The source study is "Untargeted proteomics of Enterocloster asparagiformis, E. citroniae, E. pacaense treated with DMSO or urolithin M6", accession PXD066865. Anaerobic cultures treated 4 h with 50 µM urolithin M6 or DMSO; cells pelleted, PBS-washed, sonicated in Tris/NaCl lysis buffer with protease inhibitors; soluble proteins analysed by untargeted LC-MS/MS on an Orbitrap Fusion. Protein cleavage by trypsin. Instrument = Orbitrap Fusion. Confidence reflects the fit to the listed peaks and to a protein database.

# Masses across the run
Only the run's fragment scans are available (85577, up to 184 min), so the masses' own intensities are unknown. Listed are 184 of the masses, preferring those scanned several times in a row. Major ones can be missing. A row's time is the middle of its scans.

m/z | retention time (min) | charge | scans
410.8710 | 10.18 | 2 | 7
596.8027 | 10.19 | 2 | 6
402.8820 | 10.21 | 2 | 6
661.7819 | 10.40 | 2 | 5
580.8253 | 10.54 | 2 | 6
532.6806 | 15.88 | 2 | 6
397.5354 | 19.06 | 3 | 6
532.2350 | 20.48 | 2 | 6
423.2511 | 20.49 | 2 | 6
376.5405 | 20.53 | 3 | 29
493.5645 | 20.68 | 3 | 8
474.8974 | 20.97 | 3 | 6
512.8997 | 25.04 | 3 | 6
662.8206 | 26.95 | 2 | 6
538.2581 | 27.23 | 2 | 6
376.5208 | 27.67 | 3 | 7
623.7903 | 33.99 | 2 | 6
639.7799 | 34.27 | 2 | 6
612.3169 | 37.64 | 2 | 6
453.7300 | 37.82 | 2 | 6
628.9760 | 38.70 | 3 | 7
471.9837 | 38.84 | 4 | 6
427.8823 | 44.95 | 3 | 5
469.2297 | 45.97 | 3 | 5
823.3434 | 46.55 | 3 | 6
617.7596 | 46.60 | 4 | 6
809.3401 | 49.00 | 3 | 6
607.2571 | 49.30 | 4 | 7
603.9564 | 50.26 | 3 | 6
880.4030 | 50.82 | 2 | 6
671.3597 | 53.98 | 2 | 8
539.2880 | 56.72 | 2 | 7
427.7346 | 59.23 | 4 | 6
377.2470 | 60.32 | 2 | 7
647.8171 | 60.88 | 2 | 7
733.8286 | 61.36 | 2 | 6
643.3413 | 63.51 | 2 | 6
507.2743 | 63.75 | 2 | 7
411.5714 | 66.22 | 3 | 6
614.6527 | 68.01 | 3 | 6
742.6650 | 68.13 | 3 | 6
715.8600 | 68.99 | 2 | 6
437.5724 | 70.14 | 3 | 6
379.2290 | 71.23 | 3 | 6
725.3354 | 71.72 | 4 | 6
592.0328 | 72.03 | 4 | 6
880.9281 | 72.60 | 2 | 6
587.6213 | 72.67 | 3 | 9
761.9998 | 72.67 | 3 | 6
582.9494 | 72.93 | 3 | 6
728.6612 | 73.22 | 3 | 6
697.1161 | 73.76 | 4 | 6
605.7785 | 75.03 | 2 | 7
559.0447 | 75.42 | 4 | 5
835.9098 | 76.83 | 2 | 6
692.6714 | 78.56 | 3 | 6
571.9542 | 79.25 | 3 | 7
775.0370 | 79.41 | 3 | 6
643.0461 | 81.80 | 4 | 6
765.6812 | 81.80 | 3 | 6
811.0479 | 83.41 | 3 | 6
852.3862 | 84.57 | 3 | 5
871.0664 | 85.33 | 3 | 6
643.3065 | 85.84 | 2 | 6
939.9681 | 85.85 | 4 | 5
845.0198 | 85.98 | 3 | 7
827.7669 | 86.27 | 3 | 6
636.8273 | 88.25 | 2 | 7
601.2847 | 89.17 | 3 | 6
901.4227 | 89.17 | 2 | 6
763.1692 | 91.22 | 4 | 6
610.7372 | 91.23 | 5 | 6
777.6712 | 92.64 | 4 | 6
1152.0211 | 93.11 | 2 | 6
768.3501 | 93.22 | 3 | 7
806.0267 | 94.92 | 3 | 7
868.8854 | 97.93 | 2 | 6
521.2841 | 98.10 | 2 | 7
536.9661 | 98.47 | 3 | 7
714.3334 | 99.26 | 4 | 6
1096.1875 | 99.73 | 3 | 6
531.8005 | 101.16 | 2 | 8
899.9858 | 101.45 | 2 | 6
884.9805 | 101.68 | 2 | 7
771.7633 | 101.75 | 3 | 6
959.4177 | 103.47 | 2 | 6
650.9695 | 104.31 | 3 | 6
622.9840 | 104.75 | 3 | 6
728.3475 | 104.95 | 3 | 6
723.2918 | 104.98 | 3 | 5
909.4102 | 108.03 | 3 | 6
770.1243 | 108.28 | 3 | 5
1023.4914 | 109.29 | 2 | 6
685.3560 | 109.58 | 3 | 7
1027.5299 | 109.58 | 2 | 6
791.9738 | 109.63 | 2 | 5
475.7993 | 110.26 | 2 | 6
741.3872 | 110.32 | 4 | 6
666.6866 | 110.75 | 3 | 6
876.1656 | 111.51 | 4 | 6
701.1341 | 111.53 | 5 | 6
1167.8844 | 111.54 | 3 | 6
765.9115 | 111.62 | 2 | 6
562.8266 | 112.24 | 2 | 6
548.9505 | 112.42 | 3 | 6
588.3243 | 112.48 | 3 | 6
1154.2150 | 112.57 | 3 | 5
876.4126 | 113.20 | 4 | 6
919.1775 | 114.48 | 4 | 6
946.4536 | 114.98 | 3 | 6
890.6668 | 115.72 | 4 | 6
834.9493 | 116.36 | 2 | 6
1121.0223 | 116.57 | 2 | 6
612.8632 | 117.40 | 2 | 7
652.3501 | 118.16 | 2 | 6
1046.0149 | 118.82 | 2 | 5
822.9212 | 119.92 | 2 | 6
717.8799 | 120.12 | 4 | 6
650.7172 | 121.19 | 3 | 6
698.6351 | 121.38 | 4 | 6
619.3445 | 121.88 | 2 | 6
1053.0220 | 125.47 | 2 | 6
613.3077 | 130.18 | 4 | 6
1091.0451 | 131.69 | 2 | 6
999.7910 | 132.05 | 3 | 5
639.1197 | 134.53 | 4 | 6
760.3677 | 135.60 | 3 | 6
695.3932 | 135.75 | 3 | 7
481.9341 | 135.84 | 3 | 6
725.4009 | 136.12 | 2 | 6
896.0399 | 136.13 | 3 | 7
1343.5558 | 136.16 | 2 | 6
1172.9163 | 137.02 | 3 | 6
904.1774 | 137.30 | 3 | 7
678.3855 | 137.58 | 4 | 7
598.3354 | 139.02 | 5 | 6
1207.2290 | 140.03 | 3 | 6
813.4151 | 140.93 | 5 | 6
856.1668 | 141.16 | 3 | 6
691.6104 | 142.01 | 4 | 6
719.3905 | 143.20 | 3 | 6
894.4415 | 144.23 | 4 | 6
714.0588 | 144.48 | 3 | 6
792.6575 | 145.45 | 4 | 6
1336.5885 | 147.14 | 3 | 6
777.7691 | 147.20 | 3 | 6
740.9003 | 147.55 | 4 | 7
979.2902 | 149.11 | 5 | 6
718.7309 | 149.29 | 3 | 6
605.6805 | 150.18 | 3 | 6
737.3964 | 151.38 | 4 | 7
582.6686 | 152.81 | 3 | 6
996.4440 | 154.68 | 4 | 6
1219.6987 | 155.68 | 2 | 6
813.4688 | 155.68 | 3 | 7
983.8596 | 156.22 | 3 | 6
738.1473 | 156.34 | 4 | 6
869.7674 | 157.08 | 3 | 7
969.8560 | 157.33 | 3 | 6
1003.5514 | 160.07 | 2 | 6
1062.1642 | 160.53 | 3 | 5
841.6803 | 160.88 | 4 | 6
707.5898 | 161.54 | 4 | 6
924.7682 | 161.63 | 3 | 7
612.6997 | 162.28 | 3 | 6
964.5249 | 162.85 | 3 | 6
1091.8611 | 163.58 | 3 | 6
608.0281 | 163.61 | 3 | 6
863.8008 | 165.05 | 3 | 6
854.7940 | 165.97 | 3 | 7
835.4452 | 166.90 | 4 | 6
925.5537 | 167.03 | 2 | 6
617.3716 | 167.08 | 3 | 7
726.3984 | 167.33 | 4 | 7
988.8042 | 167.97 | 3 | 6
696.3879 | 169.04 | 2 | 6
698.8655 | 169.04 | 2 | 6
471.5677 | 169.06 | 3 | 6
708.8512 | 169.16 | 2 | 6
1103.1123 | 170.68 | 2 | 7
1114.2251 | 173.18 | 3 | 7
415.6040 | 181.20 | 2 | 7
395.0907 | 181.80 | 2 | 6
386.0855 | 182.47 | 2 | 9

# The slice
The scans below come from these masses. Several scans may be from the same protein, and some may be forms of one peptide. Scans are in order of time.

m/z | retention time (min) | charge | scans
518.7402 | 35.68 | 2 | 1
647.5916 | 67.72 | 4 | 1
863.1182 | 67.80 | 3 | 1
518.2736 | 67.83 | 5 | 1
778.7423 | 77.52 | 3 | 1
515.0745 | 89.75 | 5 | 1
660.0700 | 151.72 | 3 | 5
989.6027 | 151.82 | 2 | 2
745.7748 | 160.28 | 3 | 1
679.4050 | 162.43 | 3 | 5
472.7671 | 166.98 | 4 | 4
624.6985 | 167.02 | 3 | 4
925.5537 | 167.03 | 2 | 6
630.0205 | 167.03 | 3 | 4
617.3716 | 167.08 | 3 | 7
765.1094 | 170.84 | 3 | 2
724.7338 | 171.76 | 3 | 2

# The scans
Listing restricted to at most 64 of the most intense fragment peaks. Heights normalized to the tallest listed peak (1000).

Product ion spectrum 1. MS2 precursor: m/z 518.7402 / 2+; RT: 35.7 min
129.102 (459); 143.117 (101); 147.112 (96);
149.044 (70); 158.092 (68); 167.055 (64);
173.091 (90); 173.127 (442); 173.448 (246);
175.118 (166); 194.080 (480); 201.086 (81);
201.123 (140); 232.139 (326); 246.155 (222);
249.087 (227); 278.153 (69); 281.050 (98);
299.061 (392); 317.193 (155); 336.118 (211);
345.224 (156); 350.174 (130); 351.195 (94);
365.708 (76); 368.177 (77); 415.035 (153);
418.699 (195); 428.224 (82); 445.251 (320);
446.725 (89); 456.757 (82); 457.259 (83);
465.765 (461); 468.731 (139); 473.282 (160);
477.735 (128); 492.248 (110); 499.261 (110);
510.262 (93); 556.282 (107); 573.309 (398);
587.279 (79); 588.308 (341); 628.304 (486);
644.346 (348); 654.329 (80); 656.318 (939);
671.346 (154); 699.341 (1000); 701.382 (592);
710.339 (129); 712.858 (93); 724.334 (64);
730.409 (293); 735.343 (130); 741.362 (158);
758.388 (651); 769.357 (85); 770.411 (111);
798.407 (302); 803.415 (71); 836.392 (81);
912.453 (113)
Candidates, best first:
* EATM[+15.9949]DQLGR (fairly confident, 90%)
Protein: Chaperonin GroEL (groL, C0CXN0, [Clostridium] asparagiforme)
Marked peaks: y1 at 175.118 | y2 at 232.139 | y3 at 345.224 | y4 at 473.282 | y5 at 588.308 | y6 at 735.343 | y6(2+) at 368.177 | y7 at 836.392 | y7(2+) at 418.699 | b2 at 201.086 | y1-NH3 at 158.092 | y6-CH4SO at 671.346 | a2 at 173.091

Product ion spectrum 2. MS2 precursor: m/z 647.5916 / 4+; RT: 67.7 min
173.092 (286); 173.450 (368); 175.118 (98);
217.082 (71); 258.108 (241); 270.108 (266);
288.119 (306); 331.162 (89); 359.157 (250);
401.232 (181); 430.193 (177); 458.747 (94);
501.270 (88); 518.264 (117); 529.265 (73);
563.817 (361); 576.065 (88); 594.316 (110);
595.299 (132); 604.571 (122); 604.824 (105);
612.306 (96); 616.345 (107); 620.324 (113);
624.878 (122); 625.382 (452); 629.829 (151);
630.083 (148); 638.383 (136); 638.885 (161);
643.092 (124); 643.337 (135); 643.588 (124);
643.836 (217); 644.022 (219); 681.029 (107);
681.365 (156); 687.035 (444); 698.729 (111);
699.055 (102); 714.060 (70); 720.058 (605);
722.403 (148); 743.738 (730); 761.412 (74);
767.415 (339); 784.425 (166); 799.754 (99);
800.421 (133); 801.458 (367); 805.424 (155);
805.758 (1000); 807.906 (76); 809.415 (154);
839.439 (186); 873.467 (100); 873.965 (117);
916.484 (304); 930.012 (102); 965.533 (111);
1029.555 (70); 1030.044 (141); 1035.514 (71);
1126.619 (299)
Candidates, best first:
* ATDAAVEAIKEM[+15.9949]SKPIN[+0.9840]GKEQIAR (confident, 99%)
Protein: Chaperonin GroEL (groL, C0CXN0, [Clostridium] asparagiforme)
Marked peaks: y1 at 175.118 | y5 at 616.345 | y7 at 801.458 | y7(2+) at 401.232 | y8 at 916.484 | y8(2+) at 458.747 | y9 at 1029.555 | y10 at 1126.619 | y10(2+) at 563.817 | y14(2+) at 809.415 | y15(2+) at 873.467 | y16(2+) at 930.012 | y17(2+) at 965.533 | y17(3+) at 644.022 | y18(2+) at 1030.044 | y18(3+) at 687.035 | y19(3+) at 720.058 | y20(3+) at 743.738 | y21(3+) at 767.415 | y22(3+) at 805.758 | y22(4+) at 604.571 | y23(3+) at 839.439 | y23(4+) at 629.829 | b2 at 173.092 | b3 at 288.119 | b4 at 359.157 | b5 at 430.193 | b6 at 529.265 | y7-NH3 at 784.425 | y14-H2O(2+) at 800.421 | b3-H2O at 270.108 | a4 at 331.162 | a6 at 501.270 | p-H2O(4+) at 643.092 | p-NH3(4+) at 643.337 | internal TD at 217.082 | internal EQ at 258.108 | internal IKEM[+15.9949] at 518.264 | y22(4+) iso1 at 604.824 | y23(4+) iso1 at 630.083 | p-NH3(4+) iso1 at 643.588 | p-NH3(4+) iso2 at 643.836 | y15(2+) iso1 at 873.965

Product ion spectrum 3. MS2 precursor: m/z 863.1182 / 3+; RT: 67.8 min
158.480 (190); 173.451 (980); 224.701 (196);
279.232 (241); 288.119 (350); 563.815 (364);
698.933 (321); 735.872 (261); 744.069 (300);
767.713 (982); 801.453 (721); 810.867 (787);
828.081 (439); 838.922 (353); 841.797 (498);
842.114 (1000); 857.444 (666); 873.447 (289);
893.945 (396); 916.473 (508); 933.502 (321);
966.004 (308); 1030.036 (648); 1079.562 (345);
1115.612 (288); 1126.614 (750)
The same neutral mass as scan 2, in a different charge state and at about the same time. The peaks in common include that scan's b3, y7, y8, y10, y10(2+), y15(2+) and y18(2+).
Candidates, best first:
* ATDAAVEAIKEM[+15.9949]SKPIN[+0.9840]GKEQIAR (fairly confident, 90%)
Protein: Chaperonin GroEL (groL, C0CXN0, [Clostridium] asparagiforme)
Marked peaks: y7 at 801.453 | y8 at 916.473 | y10 at 1126.614 | y10(2+) at 563.815 | y15(2+) at 873.447 | y18(2+) at 1030.036 | y19(2+) at 1079.562 | b3 at 288.119 | b17(2+) at 893.945 | y13-H2O(2+) at 735.872 | p-NH3(3+) at 857.444

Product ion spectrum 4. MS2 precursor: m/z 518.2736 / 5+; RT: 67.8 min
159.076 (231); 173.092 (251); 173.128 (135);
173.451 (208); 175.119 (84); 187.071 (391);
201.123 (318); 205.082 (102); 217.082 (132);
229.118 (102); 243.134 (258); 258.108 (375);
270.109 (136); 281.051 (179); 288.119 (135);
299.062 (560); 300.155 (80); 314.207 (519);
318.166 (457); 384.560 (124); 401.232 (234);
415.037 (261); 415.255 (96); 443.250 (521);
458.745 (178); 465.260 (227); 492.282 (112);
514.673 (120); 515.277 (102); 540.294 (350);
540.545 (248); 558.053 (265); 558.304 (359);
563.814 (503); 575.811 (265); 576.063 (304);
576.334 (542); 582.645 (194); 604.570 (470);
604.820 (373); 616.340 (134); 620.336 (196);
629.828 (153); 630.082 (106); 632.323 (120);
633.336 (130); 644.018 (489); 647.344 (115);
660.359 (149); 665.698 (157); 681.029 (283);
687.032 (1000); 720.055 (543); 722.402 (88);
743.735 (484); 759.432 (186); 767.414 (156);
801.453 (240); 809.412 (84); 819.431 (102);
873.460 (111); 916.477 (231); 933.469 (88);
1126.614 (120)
Same neutral mass as scan 3, in a different charge state and at about the same time. The peaks in common include scan 3's b3, y7, y8, y10, y10(2+) and y15(2+).
Candidates, best first:
* ATDAAVEAIKEM[+15.9949]SKPIN[+0.9840]GKEQIAR (confident, 99%)
Protein: Chaperonin GroEL (groL, C0CXN0, [Clostridium] asparagiforme)
Marked peaks: y1 at 175.119 | y5 at 616.340 | y7 at 801.453 | y7(2+) at 401.232 | y8 at 916.477 | y8(2+) at 458.745 | y10 at 1126.614 | y10(2+) at 563.814 | y14(2+) at 809.412 | y15(2+) at 873.460 | y15(3+) at 582.645 | y16(3+) at 620.336 | y17(3+) at 644.018 | y18(3+) at 687.032 | y19(3+) at 720.055 | y20(3+) at 743.735 | y21(3+) at 767.414 | b2 at 173.092 | b3 at 288.119 | b3-H2O at 270.109 | p-H2O(5+) at 514.673 | internal DAA at 258.108 | internal AVE at 300.155

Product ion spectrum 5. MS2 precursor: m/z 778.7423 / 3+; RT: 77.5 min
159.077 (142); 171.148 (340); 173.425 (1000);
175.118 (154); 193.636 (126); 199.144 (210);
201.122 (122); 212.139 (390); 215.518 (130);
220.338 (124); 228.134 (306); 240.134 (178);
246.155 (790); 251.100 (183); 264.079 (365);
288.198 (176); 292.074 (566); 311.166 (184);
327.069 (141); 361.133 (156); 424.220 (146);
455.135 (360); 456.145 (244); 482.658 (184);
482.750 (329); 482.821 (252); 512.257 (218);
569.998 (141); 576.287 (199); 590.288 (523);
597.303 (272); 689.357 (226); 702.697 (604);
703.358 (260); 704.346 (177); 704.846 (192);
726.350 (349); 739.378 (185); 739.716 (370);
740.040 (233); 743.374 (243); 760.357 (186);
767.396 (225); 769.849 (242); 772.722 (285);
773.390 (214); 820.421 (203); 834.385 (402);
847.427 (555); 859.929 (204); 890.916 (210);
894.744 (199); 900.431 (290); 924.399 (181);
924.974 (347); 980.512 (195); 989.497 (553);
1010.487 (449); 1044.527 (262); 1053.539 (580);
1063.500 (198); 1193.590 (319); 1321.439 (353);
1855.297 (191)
Candidates, best first:
* VQKENTIIVDGFGEKSNIDAR picked at isotope +1 (fairly confident, 90%)
Protein: Chaperonin GroEL (groL, C0CXN0, [Clostridium] asparagiforme)
Marked peaks: y1 at 175.118 | y2 at 246.155 | y9 at 989.497 | y11 at 1193.590 | y11(2+) at 597.303 | y13(2+) at 704.346 | y17(2+) at 924.974 | y19(2+) at 1053.539 | y19(3+) at 702.697 | b2 at 228.134 | b19(2+) at 1044.527 | y13(2+) iso1 at 704.846

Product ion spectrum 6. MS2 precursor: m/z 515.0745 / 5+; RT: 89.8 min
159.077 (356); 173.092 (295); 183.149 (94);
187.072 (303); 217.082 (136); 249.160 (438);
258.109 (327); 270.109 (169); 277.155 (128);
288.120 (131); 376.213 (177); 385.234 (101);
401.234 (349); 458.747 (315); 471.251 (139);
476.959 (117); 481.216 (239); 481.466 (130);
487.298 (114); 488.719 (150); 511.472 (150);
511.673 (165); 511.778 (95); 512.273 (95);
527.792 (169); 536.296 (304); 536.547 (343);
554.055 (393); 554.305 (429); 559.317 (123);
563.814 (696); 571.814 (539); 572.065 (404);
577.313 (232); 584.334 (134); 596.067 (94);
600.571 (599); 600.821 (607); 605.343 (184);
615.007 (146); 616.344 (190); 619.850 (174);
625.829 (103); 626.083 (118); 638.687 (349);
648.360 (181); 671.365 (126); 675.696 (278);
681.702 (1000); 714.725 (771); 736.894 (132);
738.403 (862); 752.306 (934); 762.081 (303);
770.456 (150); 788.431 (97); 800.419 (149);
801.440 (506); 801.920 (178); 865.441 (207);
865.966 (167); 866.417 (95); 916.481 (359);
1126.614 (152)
Compared with scan 4, the neutral mass is about 16.00 Da lighter. The peaks in common include scan 4's b2, b3, y5, y7(2+), y8, y8(2+), y10 and y10(2+). Shifted by that mass, divided by the ion's charge: that scan's y15(3+) to 577.313, y16(3+) to 615.007, y17(3+) to 638.687, y18(3+) to 681.702, y19(3+) to 714.725.
Candidates, best first:
* ATDAAVEAIKEMSKPIN[+0.9840]GKEQIAR (confident, 98%)
Protein: Chaperonin GroEL (groL, C0CXN0, [Clostridium] asparagiforme)
Marked peaks: y4 at 487.298 | y5 at 616.344 | y7(2+) at 401.234 | y8 at 916.481 | y8(2+) at 458.747 | y10 at 1126.614 | y10(2+) at 563.814 | y10(3+) at 376.213 | y13(2+) at 736.894 | y15(3+) at 577.313 | y16(3+) at 615.007 | y17(3+) at 638.687 | y18(3+) at 681.702 | y19(3+) at 714.725 | y20(3+) at 738.403 | y21(3+) at 762.081 | y22(3+) at 800.419 | b2 at 173.092 | b3 at 288.120 | b3-H2O at 270.109 | p-H2O(5+) at 511.472 | p-NH3(5+) at 511.673 | internal DA-CO at 159.077 | internal DA at 187.072 | internal TD at 217.082 | internal EQ at 258.109

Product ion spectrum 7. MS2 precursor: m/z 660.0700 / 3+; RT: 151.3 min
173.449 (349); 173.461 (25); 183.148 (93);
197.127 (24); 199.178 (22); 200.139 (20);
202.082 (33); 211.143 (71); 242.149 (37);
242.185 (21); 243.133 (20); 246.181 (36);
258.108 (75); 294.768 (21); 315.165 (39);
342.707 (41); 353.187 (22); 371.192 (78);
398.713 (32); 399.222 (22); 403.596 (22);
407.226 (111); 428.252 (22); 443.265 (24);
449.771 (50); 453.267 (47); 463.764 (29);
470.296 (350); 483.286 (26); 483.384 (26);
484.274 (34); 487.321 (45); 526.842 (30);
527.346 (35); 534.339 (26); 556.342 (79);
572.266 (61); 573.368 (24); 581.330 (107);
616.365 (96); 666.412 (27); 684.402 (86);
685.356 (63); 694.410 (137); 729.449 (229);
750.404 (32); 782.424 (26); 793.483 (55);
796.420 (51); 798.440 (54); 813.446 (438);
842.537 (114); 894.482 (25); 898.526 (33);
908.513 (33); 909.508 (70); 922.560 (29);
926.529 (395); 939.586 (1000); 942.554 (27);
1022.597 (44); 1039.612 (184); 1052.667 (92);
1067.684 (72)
Candidates, best first:
* KISNIQEILPLLEQIVK (confident, 99%)
Protein: Chaperonin GroEL (groL, C0CXN0, [Clostridium] asparagiforme)
Marked peaks: y2 at 246.181 | y4 at 487.321 | y5 at 616.365 | y6 at 729.449 | y7 at 842.537 | y8 at 939.586 | y8(2+) at 470.296 | y9 at 1052.667 | y9(2+) at 526.842 | b2 at 242.185 | b4 at 443.265 | b5 at 556.342 | b6 at 684.402 | b6(2+) at 342.707 | b7 at 813.446 | b7(2+) at 407.226 | b8 at 926.529 | b8(2+) at 463.764 | b9 at 1039.612 | y8-NH3 at 922.560 | b7-NH3 at 796.420 | b7-NH3(2+) at 398.713 | b8-H2O at 908.513 | b8-NH3 at 909.508 | internal LP-CO at 183.148 | internal SN at 202.082 | internal LP at 211.143 | internal IQ at 242.149 | internal EI at 243.133 | internal QE at 258.108 | internal ISN at 315.165 | internal IQE at 371.192 | internal ISNI at 428.252 | internal EILP at 453.267 | internal IQEI at 484.274 | internal PLLEQ at 581.330 | internal PLLEQI at 694.410 | y9(2+) iso1 at 527.346

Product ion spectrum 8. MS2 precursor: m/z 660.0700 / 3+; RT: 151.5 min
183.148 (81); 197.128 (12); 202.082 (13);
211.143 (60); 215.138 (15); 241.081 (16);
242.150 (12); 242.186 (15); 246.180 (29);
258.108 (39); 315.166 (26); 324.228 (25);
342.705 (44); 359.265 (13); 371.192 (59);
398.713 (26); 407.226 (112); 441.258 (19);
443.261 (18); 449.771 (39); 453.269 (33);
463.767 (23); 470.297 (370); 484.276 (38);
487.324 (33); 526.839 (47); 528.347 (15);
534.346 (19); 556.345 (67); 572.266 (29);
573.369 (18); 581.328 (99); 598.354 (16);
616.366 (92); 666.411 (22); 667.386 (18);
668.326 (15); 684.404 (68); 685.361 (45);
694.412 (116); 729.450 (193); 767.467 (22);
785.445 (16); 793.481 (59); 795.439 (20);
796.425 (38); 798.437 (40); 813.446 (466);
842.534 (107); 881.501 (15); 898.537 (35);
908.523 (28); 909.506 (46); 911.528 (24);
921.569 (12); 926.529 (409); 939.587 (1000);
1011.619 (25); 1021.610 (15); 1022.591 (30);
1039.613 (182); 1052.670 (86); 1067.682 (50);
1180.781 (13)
Same precursor as scan 7 and at about the same time. The peaks in common include that scan's y4, y5, y6, y7, y8, y8(2+), y9 and y9(2+).
Candidates, best first:
* KISNIQEILPLLEQIVK (confident, 99%)
Protein: Chaperonin GroEL (groL, C0CXN0, [Clostridium] asparagiforme)
Marked peaks: y2 at 246.180 | y3 at 359.265 | y4 at 487.324 | y5 at 616.366 | y6 at 729.450 | y7 at 842.534 | y8 at 939.587 | y8(2+) at 470.297 | y9 at 1052.670 | y9(2+) at 526.839 | b2 at 242.186 | b4 at 443.261 | b5 at 556.345 | b6 at 684.404 | b6(2+) at 342.705 | b7 at 813.446 | b7(2+) at 407.226 | b8 at 926.529 | b8(2+) at 463.767 | b9 at 1039.613 | y5-H2O at 598.354 | y8-H2O at 921.569 | b7-H2O at 795.439 | b7-NH3 at 796.425 | b7-NH3(2+) at 398.713 | b8-H2O at 908.523 | b8-NH3 at 909.506 | b9-H2O at 1021.610 | b9-NH3 at 1022.591 | a5 at 528.347 | a7 at 785.445 | a8 at 898.537 | a9 at 1011.619 | internal LP-CO at 183.148 | internal SN at 202.082 | internal LP at 211.143 | internal IQ at 242.150 | internal QE at 258.108 | internal ISN at 315.166 | internal ILP at 324.228 | internal IQE at 371.192 | internal EILP at 453.269 | internal IQEI at 484.276 | internal PLLEQ at 581.328 | internal PLLEQI at 694.412

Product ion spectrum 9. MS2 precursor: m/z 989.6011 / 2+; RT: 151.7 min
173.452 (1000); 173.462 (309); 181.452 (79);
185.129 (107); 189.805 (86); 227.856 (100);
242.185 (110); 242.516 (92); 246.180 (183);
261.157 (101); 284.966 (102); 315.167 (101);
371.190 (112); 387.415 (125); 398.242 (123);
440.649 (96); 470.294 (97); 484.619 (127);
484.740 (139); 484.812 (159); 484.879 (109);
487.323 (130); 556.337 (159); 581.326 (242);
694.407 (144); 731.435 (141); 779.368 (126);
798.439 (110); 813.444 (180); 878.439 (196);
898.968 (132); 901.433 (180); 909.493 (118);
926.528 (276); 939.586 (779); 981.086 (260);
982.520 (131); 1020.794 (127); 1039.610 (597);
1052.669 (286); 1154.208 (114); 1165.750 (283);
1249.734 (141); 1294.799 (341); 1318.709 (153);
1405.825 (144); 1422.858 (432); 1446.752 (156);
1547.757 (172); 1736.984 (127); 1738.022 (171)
Same neutral mass as scan 7, at another charge and at about the same time. The peaks in common include that scan's b7, b8, b9, y2, y4, y8, y8(2+) and y9.
Candidates, best first:
* KISNIQEILPLLEQIVK (confident, 99%)
Protein: Chaperonin GroEL (groL, C0CXN0, [Clostridium] asparagiforme)
Marked peaks: y2 at 246.180 | y4 at 487.323 | y8 at 939.586 | y8(2+) at 470.294 | y9 at 1052.669 | y10 at 1165.750 | y11 at 1294.799 | y12 at 1422.858 | y15 at 1736.984 | b2 at 242.185 | b5 at 556.337 | b7 at 813.444 | b8 at 926.528 | b9 at 1039.610 | b11 at 1249.734 | y12-NH3 at 1405.825 | b8-NH3 at 909.493 | p-NH3(2+) at 981.086 | internal ISN at 315.167 | internal IQE at 371.190 | internal PLLEQ at 581.326 | internal PLLEQI at 694.407

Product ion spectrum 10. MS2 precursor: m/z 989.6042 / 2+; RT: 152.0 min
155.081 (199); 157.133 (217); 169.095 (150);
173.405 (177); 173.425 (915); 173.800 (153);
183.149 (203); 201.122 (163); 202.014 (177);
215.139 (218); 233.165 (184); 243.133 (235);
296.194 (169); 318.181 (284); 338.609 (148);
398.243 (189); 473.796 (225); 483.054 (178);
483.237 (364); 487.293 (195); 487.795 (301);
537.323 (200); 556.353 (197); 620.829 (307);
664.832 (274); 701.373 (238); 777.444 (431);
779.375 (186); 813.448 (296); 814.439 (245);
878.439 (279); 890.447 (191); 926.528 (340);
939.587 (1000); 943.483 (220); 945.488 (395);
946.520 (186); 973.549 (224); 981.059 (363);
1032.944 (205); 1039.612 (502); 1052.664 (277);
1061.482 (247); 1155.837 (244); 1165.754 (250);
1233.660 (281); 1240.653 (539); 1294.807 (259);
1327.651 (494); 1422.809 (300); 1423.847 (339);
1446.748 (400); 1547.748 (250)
The same neutral mass as scan 7, in a different charge state. Recurring here: scan 7's b5, b7, b8, b9, y8 and y9.
Candidates, best first:
* KISNIQEILPLLEQIVK (fairly confident, 90%)
Protein: Chaperonin GroEL (groL, C0CXN0, [Clostridium] asparagiforme)
Marked peaks: y8 at 939.587 | y9 at 1052.664 | y10 at 1165.754 | y11 at 1294.807 | b5 at 556.353 | b7 at 813.448 | b8 at 926.528 | b9 at 1039.612

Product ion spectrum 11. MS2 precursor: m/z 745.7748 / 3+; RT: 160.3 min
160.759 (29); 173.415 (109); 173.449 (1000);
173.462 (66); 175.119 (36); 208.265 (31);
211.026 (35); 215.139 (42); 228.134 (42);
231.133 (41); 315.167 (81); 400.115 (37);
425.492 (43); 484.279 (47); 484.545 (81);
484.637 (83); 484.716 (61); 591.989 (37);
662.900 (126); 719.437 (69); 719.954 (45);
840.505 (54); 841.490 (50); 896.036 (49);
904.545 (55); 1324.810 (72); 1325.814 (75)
Candidates, best first:
* ISNIQEILPLLEQIVKTGAR (fairly confident, 90%)
Protein: Chaperonin GroEL (groL, C0CXN0, [Clostridium] asparagiforme)
Marked peaks: y1 at 175.119 | y12 at 1324.810 | y12(2+) at 662.900 | y13(2+) at 719.437 | y15(2+) at 840.505 | y16(2+) at 904.545 | b3 at 315.167 | internal IQEI at 484.279 | y12 iso1 at 1325.814

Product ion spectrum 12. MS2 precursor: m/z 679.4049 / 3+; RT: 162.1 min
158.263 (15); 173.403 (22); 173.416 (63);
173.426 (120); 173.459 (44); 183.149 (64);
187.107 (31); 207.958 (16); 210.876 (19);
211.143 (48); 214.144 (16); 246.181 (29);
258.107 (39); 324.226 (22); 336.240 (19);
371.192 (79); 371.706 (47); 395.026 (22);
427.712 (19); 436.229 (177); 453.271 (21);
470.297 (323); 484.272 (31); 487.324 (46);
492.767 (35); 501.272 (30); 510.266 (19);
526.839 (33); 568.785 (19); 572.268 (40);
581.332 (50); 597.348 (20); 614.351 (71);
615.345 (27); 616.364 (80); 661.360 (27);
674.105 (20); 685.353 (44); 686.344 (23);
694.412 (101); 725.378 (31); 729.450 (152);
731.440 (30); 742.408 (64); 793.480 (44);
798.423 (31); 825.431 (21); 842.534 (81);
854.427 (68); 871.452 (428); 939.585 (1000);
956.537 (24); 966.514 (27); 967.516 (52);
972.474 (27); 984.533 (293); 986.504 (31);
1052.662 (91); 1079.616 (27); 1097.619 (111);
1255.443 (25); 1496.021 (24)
Against scan 10, the neutral mass is about 58.00 Da heavier. Recurring here: scan 10's y8 and y9. Moved by the same mass: scan 10's b5 to 614.351, b7 to 871.452, b8 to 984.533, b9 to 1097.619.
Candidates, best first:
* K[+58.0055]ISNIQEILPLLEQIVK (leaning, 75%)
Protein: Chaperonin GroEL (groL, C0CXN0, [Clostridium] asparagiforme), if the peptide is right
Marked peaks: y2 at 246.181 | y4 at 487.324 | y5 at 616.364 | y6 at 729.450 | y7 at 842.534 | y8 at 939.585 | y8(2+) at 470.297 | y9 at 1052.662 | y9(2+) at 526.839 | b5 at 614.351 | b6 at 742.408 | b6(2+) at 371.706 | b7 at 871.452 | b7(2+) at 436.229 | b8 at 984.533 | b8(2+) at 492.767 | b9 at 1097.619 | b6-NH3 at 725.378 | b7-NH3 at 854.427 | b7-NH3(2+) at 427.712 | b8-NH3 at 967.516 | b9-H2O at 1079.616 | a8 at 956.537 | internal LP-CO at 183.149 | internal LP at 211.143 | internal QE at 258.107 | internal ILP at 324.226 | internal IQE at 371.192 | internal EILP at 453.271 | internal PLLEQ at 581.332 | internal PLLEQI at 694.412

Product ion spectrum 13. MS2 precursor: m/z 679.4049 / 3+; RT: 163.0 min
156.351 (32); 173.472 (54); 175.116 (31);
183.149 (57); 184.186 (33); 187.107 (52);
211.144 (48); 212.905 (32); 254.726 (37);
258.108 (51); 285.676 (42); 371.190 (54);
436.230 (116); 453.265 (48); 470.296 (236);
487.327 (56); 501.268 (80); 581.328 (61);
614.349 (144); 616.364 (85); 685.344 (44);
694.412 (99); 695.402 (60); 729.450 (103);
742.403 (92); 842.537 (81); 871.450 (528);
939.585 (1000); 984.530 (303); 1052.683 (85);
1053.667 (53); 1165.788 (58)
Relative to scan 10, this peptide measures about 58.00 Da heavier. The peaks in common include that scan's y8 and y9. Shifted by that mass: scan 10's b5 to 614.349, b7 to 871.450, b8 to 984.530.
Candidates, best first:
* K[+58.0055]ISNIQEILPLLEQIVK (leaning, 75%)
Protein: Chaperonin GroEL (groL, C0CXN0, [Clostridium] asparagiforme), if the peptide is right
Marked peaks: y4 at 487.327 | y5 at 616.364 | y6 at 729.450 | y7 at 842.537 | y8 at 939.585 | y8(2+) at 470.296 | y9 at 1052.683 | b4 at 501.268 | b5 at 614.349 | b6 at 742.403 | b7 at 871.450 | b7(2+) at 436.230 | b8 at 984.530 | internal LP-CO at 183.149 | internal LP at 211.144 | internal QE at 258.108 | internal IQE at 371.190 | internal PLLEQ at 581.328 | internal PLLEQI at 694.412

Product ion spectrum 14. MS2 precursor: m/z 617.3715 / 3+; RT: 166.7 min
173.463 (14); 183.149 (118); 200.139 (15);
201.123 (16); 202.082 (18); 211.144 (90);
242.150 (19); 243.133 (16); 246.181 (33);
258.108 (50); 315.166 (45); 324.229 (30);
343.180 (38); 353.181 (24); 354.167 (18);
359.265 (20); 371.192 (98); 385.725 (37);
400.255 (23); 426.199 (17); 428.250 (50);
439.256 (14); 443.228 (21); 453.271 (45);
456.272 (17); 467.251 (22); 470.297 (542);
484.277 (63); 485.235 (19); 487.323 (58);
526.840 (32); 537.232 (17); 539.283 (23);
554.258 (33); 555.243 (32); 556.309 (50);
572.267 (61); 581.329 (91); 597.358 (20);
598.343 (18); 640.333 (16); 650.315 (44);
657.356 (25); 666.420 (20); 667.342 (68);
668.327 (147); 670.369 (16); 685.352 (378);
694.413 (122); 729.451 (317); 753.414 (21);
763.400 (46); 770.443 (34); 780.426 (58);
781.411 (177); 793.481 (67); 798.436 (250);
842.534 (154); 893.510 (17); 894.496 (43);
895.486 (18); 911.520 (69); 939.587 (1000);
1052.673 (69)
Relative to scan 9, the neutral mass is about 128.09 Da lighter. The peaks in common include scan 9's y2, y4, y8, y8(2+) and y9. Moved by the same mass: scan 9's b5 to 428.250 (b4 here), b7 to 685.352 (b6 here), b8 to 798.436 (b7 here), b9 to 911.520 (b8 here).
Candidates, best first:
* ISNIQEILPLLEQIVK (confident, 99%)
Protein: Chaperonin GroEL (groL, C0CXN0, [Clostridium] asparagiforme)
Marked peaks: y2 at 246.181 | y3 at 359.265 | y4 at 487.323 | y6 at 729.451 | y7 at 842.534 | y8 at 939.587 | y8(2+) at 470.297 | y9 at 1052.673 | y9(2+) at 526.840 | b2 at 201.123 | b3 at 315.166 | b4 at 428.250 | b5 at 556.309 | b6 at 685.352 | b7 at 798.436 | b8 at 911.520 | b5-NH3 at 539.283 | b6-H2O at 667.342 | b6-NH3 at 668.327 | b7-H2O at 780.426 | b7-NH3 at 781.411 | b8-H2O at 893.510 | b8-NH3 at 894.496 | a4 at 400.255 | a6 at 657.356 | a7 at 770.443 | internal LP-CO at 183.149 | internal SN at 202.082 | internal LP at 211.144 | internal IQ at 242.150 | internal EI at 243.133 | internal QE at 258.108 | internal ILP at 324.229 | internal IQE-H2O at 353.181 | internal IQE at 371.192 | internal SNIQ at 443.228 | internal EILP at 453.271 | internal IQEI at 484.277 | internal NIQE at 485.235 | internal PLLEQ at 581.329 | internal PLLEQI at 694.413

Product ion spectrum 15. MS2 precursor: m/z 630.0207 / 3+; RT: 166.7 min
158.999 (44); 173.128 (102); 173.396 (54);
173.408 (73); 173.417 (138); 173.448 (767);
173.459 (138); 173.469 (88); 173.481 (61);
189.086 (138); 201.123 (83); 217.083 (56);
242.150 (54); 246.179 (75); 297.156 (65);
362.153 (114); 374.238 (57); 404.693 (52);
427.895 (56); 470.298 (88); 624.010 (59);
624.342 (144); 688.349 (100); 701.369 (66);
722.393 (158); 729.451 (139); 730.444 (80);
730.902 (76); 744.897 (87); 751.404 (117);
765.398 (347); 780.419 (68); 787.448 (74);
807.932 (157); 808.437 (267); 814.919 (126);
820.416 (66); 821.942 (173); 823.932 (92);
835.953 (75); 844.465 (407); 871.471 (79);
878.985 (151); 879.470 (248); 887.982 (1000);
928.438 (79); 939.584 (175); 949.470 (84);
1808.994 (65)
Candidates, best first:
* ISNIQEILPLLEQIVK plus a calcium ion in place of two protons (+37.947 Da), site not determined (tentative, 40%)
Protein: Chaperonin GroEL (groL, C0CXN0, [Clostridium] asparagiforme), if the peptide is right
Marked peaks: y2 at 246.179 | y6 at 729.451 | y8 at 939.584 | y8(2+) at 470.298 | y12(2+) at 730.902 | y13(2+) at 787.448 | y14(2+) at 844.465 | y15(2+) at 887.982 | b2 at 201.123 | b8 at 949.470 | y12-NH3(2+) at 722.393 | y14-NH3(2+) at 835.953 | y15-H2O(2+) at 878.985 | y15-NH3(2+) at 879.470 | b3-H2O at 297.156 | a2 at 173.128 | p-H2O(3+) at 624.010 | p-NH3(3+) at 624.342 | internal IQ at 242.150

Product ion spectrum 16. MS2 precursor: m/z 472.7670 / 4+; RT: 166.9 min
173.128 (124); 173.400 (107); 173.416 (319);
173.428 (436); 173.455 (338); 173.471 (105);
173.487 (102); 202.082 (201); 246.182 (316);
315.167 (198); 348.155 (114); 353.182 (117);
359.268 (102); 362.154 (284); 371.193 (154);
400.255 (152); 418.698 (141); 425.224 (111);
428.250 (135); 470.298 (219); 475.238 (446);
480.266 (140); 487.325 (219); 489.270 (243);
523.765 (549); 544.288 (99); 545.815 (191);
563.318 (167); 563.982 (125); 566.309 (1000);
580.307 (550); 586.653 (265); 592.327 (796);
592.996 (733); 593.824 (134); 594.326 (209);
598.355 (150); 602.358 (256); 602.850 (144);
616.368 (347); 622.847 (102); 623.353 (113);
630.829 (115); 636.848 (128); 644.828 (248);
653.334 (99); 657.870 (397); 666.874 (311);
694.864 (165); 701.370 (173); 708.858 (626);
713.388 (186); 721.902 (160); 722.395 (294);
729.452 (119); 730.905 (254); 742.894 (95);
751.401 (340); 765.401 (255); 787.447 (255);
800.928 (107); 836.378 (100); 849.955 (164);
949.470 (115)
Against scan 14, this peptide measures about 37.95 Da heavier. Recurring here: scan 14's b3, b4, y2, y3, y4, y6 and y8(2+). Shifted by that mass: that scan's b7 to 836.378, b8 to 949.470.
Candidates, best first:
* ISNIQEILPLLEQIVK + a calcium ion in place of two protons (+37.947 Da) (site open) (fairly confident, 90%)
Protein: Chaperonin GroEL (groL, C0CXN0, [Clostridium] asparagiforme)
Marked peaks: y2 at 246.182 | y3 at 359.268 | y4 at 487.325 | y5 at 616.368 | y6 at 729.452 | y8(2+) at 470.298 | y11(2+) at 666.874 | y12(2+) at 730.905 | y13(2+) at 787.447 | b3 at 315.167 | b4 at 428.250 | b7 at 836.378 | b8 at 949.470 | y5-H2O at 598.355 | y11-H2O(2+) at 657.870 | y12-H2O(2+) at 721.902 | y12-NH3(2+) at 722.395 | a2 at 173.128 | a4 at 400.255 | internal LEQ-H2O at 353.182 | internal LEQ at 371.193

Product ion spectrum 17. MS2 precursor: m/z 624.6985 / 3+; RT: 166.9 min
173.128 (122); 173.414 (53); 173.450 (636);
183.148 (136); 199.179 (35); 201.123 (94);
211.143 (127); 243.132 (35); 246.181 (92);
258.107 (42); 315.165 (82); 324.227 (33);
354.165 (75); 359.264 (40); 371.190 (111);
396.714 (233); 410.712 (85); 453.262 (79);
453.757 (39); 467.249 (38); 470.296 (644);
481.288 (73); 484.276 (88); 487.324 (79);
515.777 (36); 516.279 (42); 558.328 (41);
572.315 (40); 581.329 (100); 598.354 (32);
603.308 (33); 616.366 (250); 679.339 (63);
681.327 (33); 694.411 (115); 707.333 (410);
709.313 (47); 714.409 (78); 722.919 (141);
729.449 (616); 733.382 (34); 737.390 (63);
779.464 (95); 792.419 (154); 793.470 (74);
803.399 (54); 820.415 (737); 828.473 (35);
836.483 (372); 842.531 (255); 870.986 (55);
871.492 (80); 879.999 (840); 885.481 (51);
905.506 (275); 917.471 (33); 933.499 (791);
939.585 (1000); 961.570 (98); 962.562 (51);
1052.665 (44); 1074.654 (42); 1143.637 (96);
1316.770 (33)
Against scan 14, this peptide measures about 21.98 Da heavier. The peaks in common include that scan's y2, y3, y4, y6, y7, y8, y8(2+) and y9. Shifted by that mass: that scan's b6 to 707.333, b7 to 820.415, b8 to 933.499.
Candidates, best first:
* ISNIQEILPLLEQIVK, carrying a sodium ion in place of a proton (+21.982 Da) at an undetermined site (fairly confident, 90%)
Protein: Chaperonin GroEL (groL, C0CXN0, [Clostridium] asparagiforme)
Marked peaks: y2 at 246.181 | y3 at 359.264 | y4 at 487.324 | y5 at 616.366 | y6 at 729.449 | y7 at 842.531 | y8 at 939.585 | y8(2+) at 470.296 | y9 at 1052.665 | y11 at 1316.770 | y12(2+) at 722.919 | y13(2+) at 779.464 | y14(2+) at 836.483 | y15(2+) at 879.999 | b2 at 201.123 | b3 at 315.165 | b6 at 707.333 | b7 at 820.415 | b8 at 933.499 | b10 at 1143.637 | y5-H2O at 598.354 | y12-NH3(2+) at 714.409 | y15-NH3(2+) at 871.492 | a2 at 173.128 | a6 at 679.339 | a7 at 792.419 | a8 at 905.506 | internal LP-CO at 183.148 | internal LP at 211.143 | internal LE at 243.132 | internal EQ at 258.107 | internal ILP at 324.227 | internal LEQ at 371.190 | internal LLEQ at 484.276 | internal PLLEQ at 581.329 | internal PLLEQI at 694.411

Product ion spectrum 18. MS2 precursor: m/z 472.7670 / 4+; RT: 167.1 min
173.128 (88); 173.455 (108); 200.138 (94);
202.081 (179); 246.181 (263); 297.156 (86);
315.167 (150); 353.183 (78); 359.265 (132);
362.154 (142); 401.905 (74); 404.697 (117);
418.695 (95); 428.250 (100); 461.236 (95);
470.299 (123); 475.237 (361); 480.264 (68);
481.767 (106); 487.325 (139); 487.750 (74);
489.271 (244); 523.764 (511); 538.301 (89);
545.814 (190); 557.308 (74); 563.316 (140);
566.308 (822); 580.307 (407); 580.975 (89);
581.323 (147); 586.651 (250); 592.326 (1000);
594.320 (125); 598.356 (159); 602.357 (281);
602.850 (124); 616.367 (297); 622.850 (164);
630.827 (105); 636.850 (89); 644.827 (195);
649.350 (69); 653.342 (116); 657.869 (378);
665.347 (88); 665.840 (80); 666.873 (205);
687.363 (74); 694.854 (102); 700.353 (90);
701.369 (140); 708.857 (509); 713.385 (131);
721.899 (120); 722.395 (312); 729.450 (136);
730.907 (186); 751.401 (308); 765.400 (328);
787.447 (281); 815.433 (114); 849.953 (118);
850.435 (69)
The same neutral mass and time as scan 16, whose y3, y4, y5, y6, y8(2+), y11(2+), y12(2+) and y13(2+) are here too. So this is probably the same peptide, although on its own this scan gives no match.
Candidates, best first: unknown

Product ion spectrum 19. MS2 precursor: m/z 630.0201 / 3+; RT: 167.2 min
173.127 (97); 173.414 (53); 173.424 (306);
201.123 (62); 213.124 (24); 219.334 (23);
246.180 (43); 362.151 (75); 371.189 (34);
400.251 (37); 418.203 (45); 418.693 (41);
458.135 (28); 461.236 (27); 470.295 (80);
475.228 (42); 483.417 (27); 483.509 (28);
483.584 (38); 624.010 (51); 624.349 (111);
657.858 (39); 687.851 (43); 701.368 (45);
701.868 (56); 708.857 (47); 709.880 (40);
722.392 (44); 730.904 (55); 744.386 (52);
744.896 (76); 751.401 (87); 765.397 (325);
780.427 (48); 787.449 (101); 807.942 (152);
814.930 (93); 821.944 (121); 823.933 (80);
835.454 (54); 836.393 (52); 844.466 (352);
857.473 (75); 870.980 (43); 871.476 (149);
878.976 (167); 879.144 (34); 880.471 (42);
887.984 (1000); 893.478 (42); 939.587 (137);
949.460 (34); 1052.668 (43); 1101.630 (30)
Candidates, best first:
* ISNIQEILPLLEQIVK with a calcium ion in place of two protons (+37.947 Da); the site is not settled (tentative, 40%)
Protein: Chaperonin GroEL (groL, C0CXN0, [Clostridium] asparagiforme), if the peptide is right
Marked peaks: y2 at 246.180 | y8 at 939.587 | y8(2+) at 470.295 | y9 at 1052.668 | y12(2+) at 730.904 | y13(2+) at 787.449 | y14(2+) at 844.466 | y15(2+) at 887.984 | b2 at 201.123 | b8 at 949.460 | y12-NH3(2+) at 722.392 | y14-H2O(2+) at 835.454 | y15-H2O(2+) at 878.976 | a2 at 173.127 | p-H2O(3+) at 624.010 | p-NH3(3+) at 624.349 | internal LEQ at 371.189

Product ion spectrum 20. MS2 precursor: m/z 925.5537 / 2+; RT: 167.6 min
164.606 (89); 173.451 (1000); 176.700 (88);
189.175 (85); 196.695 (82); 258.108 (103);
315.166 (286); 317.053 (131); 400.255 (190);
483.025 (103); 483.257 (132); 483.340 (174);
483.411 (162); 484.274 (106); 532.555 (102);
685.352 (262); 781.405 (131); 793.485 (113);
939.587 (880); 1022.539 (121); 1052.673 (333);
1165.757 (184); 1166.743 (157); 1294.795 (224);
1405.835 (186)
Same neutral mass as scan 14, at another charge. The peaks in common include that scan's b3, b6, y8 and y9.
Candidates, best first:
* ISNIQEILPLLEQIVK (fairly confident, 90%)
Protein: Chaperonin GroEL (groL, C0CXN0, [Clostridium] asparagiforme)
Marked peaks: y8 at 939.587 | y9 at 1052.673 | y10 at 1165.757 | y11 at 1294.795 | b3 at 315.166 | b6 at 685.352 | y12-NH3 at 1405.835 | b7-NH3 at 781.405 | internal QE at 258.108 | internal IQEI at 484.274

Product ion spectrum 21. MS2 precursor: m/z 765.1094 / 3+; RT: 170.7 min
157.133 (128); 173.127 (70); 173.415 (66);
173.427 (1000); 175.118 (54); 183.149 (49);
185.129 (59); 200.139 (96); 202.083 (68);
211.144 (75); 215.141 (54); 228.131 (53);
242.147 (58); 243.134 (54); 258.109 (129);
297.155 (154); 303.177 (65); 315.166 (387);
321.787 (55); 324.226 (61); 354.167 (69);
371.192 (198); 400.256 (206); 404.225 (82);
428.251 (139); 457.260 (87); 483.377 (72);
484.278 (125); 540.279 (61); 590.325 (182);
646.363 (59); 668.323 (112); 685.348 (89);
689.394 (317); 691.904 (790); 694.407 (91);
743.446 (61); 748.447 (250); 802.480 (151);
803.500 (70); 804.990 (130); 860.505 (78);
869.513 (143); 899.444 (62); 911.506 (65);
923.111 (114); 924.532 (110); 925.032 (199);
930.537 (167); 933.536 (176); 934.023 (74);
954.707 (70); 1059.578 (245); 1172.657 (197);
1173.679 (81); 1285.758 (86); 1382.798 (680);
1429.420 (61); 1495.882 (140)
Relative to scan 11, the neutral mass is about 58.00 Da heavier. The peaks in common include scan 11's b3 and y1. Shifted by that mass, divided by the ion's charge: that scan's y12 to 1382.798, y12(2+) to 691.904, y13(2+) to 748.447, y15(2+) to 869.513, y16(2+) to 933.536.
Candidates, best first:
* ISNIQEILPLLEQIVK[+58.0055]TGAR (leaning, 75%)
Protein: Chaperonin GroEL (groL, C0CXN0, [Clostridium] asparagiforme), if the peptide is right
Marked peaks: y1 at 175.118 | y3 at 303.177 | y4 at 404.225 | y5 at 590.325 | y6 at 689.394 | y7 at 802.480 | y8 at 930.537 | y9 at 1059.578 | y10 at 1172.657 | y11 at 1285.758 | y12 at 1382.798 | y12(2+) at 691.904 | y13 at 1495.882 | y13(2+) at 748.447 | y14(2+) at 804.990 | y15(2+) at 869.513 | y16(2+) at 933.536 | b3 at 315.166 | b4 at 428.251 | b6 at 685.348 | y8-NH3(2+) at 457.260 | y15-H2O(2+) at 860.505 | y16-H2O(2+) at 924.532 | y16-NH3(2+) at 925.032 | b3-H2O at 297.155 | b6-NH3 at 668.323 | a2 at 173.127 | a4 at 400.256 | internal LP-CO at 183.149 | internal SN at 202.083 | internal LP at 211.144 | internal EI-CO at 215.141 | internal EI at 243.134 | internal QE at 258.109 | internal ILP at 324.226 | internal IQE at 371.192 | internal IQEI at 484.278

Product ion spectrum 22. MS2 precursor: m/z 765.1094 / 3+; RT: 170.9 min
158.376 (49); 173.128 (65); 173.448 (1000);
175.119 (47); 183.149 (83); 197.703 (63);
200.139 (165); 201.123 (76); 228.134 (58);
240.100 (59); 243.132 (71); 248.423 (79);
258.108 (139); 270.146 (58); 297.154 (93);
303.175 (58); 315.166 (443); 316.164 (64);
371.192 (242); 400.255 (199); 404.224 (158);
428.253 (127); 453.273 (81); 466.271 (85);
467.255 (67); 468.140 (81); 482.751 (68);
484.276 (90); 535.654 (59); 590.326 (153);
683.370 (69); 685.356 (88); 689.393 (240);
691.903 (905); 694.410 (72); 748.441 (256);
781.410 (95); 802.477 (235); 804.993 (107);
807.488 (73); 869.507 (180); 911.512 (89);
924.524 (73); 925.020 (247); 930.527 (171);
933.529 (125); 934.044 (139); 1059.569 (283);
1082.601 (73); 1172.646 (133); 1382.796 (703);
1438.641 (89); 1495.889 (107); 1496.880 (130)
Against scan 11, the neutral mass is about 58.00 Da heavier. Recurring here: that scan's b3 and y1. Shifted by that mass, divided by the ion's charge: that scan's y12 to 1382.796, y12(2+) to 691.903, y13(2+) to 748.441, y15(2+) to 869.507, y16(2+) to 933.529.
Candidates, best first:
* ISNIQEILPLLEQIVK[+58.0055]TGAR (leaning, 75%)
Protein: Chaperonin GroEL (groL, C0CXN0, [Clostridium] asparagiforme), if the peptide is right
Marked peaks: y1 at 175.119 | y3 at 303.175 | y4 at 404.224 | y5 at 590.326 | y6 at 689.393 | y7 at 802.477 | y8 at 930.527 | y9 at 1059.569 | y10 at 1172.646 | y12 at 1382.796 | y12(2+) at 691.903 | y13 at 1495.889 | y13(2+) at 748.441 | y14(2+) at 804.993 | y15(2+) at 869.507 | y16(2+) at 933.529 | b2 at 201.123 | b3 at 315.166 | b4 at 428.253 | b6 at 685.356 | b8 at 911.512 | y16-H2O(2+) at 924.524 | y16-NH3(2+) at 925.020 | b3-H2O at 297.154 | b7-NH3 at 781.410 | a2 at 173.128 | a4 at 400.255 | internal NI-CO at 200.139 | internal NI at 228.134 | internal EI at 243.132 | internal QE at 258.108 | internal IQE at 371.192 | internal EILP at 453.273 | internal IQEI at 484.276 | internal PLLEQI at 694.410 | y13 iso1 at 1496.880

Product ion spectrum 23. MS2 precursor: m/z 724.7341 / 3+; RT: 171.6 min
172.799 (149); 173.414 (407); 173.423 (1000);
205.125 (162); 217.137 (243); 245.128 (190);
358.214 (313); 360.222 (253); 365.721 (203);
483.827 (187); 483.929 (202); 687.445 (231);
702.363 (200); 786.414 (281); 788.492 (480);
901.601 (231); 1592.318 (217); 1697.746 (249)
Candidates, best first:
* LMIIAEDVEGEALTTLIVNK (fairly confident, 90%)
Protein: Chaperonin GroEL (groL, C0CXN0, [Clostridium] asparagiforme)
Marked peaks: y3 at 360.222 | y6 at 687.445 | y7 at 788.492 | b2 at 245.128 | b3 at 358.214 | b7 at 786.414 | a2 at 217.137

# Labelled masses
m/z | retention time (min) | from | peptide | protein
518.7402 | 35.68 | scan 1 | EATM[+15.9949]DQLGR | groL
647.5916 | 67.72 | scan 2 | ATDAAVEAIKEM[+15.9949]SKPIN[+0.9840]GKEQIAR | groL
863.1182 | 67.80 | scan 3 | ATDAAVEAIKEM[+15.9949]SKPIN[+0.9840]GKEQIAR | groL
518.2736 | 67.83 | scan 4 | ATDAAVEAIKEM[+15.9949]SKPIN[+0.9840]GKEQIAR | groL
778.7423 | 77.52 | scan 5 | VQKENTIIVDGFGEKSNIDAR picked at isotope +1 | groL
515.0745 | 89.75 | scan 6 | ATDAAVEAIKEMSKPIN[+0.9840]GKEQIAR | groL
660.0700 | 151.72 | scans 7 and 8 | KISNIQEILPLLEQIVK | groL
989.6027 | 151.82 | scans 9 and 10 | KISNIQEILPLLEQIVK | groL
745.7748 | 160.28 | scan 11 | ISNIQEILPLLEQIVKTGAR | groL
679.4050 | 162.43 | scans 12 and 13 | K[+58.0055]ISNIQEILPLLEQIVK (uncertain) | groL, if the peptide is right
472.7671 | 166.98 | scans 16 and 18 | ISNIQEILPLLEQIVK with a calcium ion in place of two protons (+37.947 Da); the site is not settled | groL
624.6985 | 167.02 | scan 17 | ISNIQEILPLLEQIVK and a sodium ion in place of a proton (+21.982 Da), position not fixed by the fragments | groL
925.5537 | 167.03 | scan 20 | ISNIQEILPLLEQIVK | groL
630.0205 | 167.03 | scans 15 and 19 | ISNIQEILPLLEQIVK, carrying a calcium ion in place of two protons (+37.947 Da) at an undetermined site (only a guess) | groL, if the peptide is right
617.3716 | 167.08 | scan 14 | ISNIQEILPLLEQIVK | groL
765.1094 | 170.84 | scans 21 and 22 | ISNIQEILPLLEQIVK[+58.0055]TGAR (uncertain) | groL, if the peptide is right
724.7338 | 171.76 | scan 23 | LMIIAEDVEGEALTTLIVNK | groL

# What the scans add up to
- Scans 1, 2, 3, 4, 5, 6, 7, 8, 9, 10, 11, 14, 16, 17, 20 and 23: 7 peptides of Chaperonin GroEL (groL, C0CXN0, [Clostridium] asparagiforme). These scans cover residues 122-145, 224-264, 309-317 and 323-343 of its 540 residues. Scans 12, 13, 15, 19, 21 and 22 may belong here too.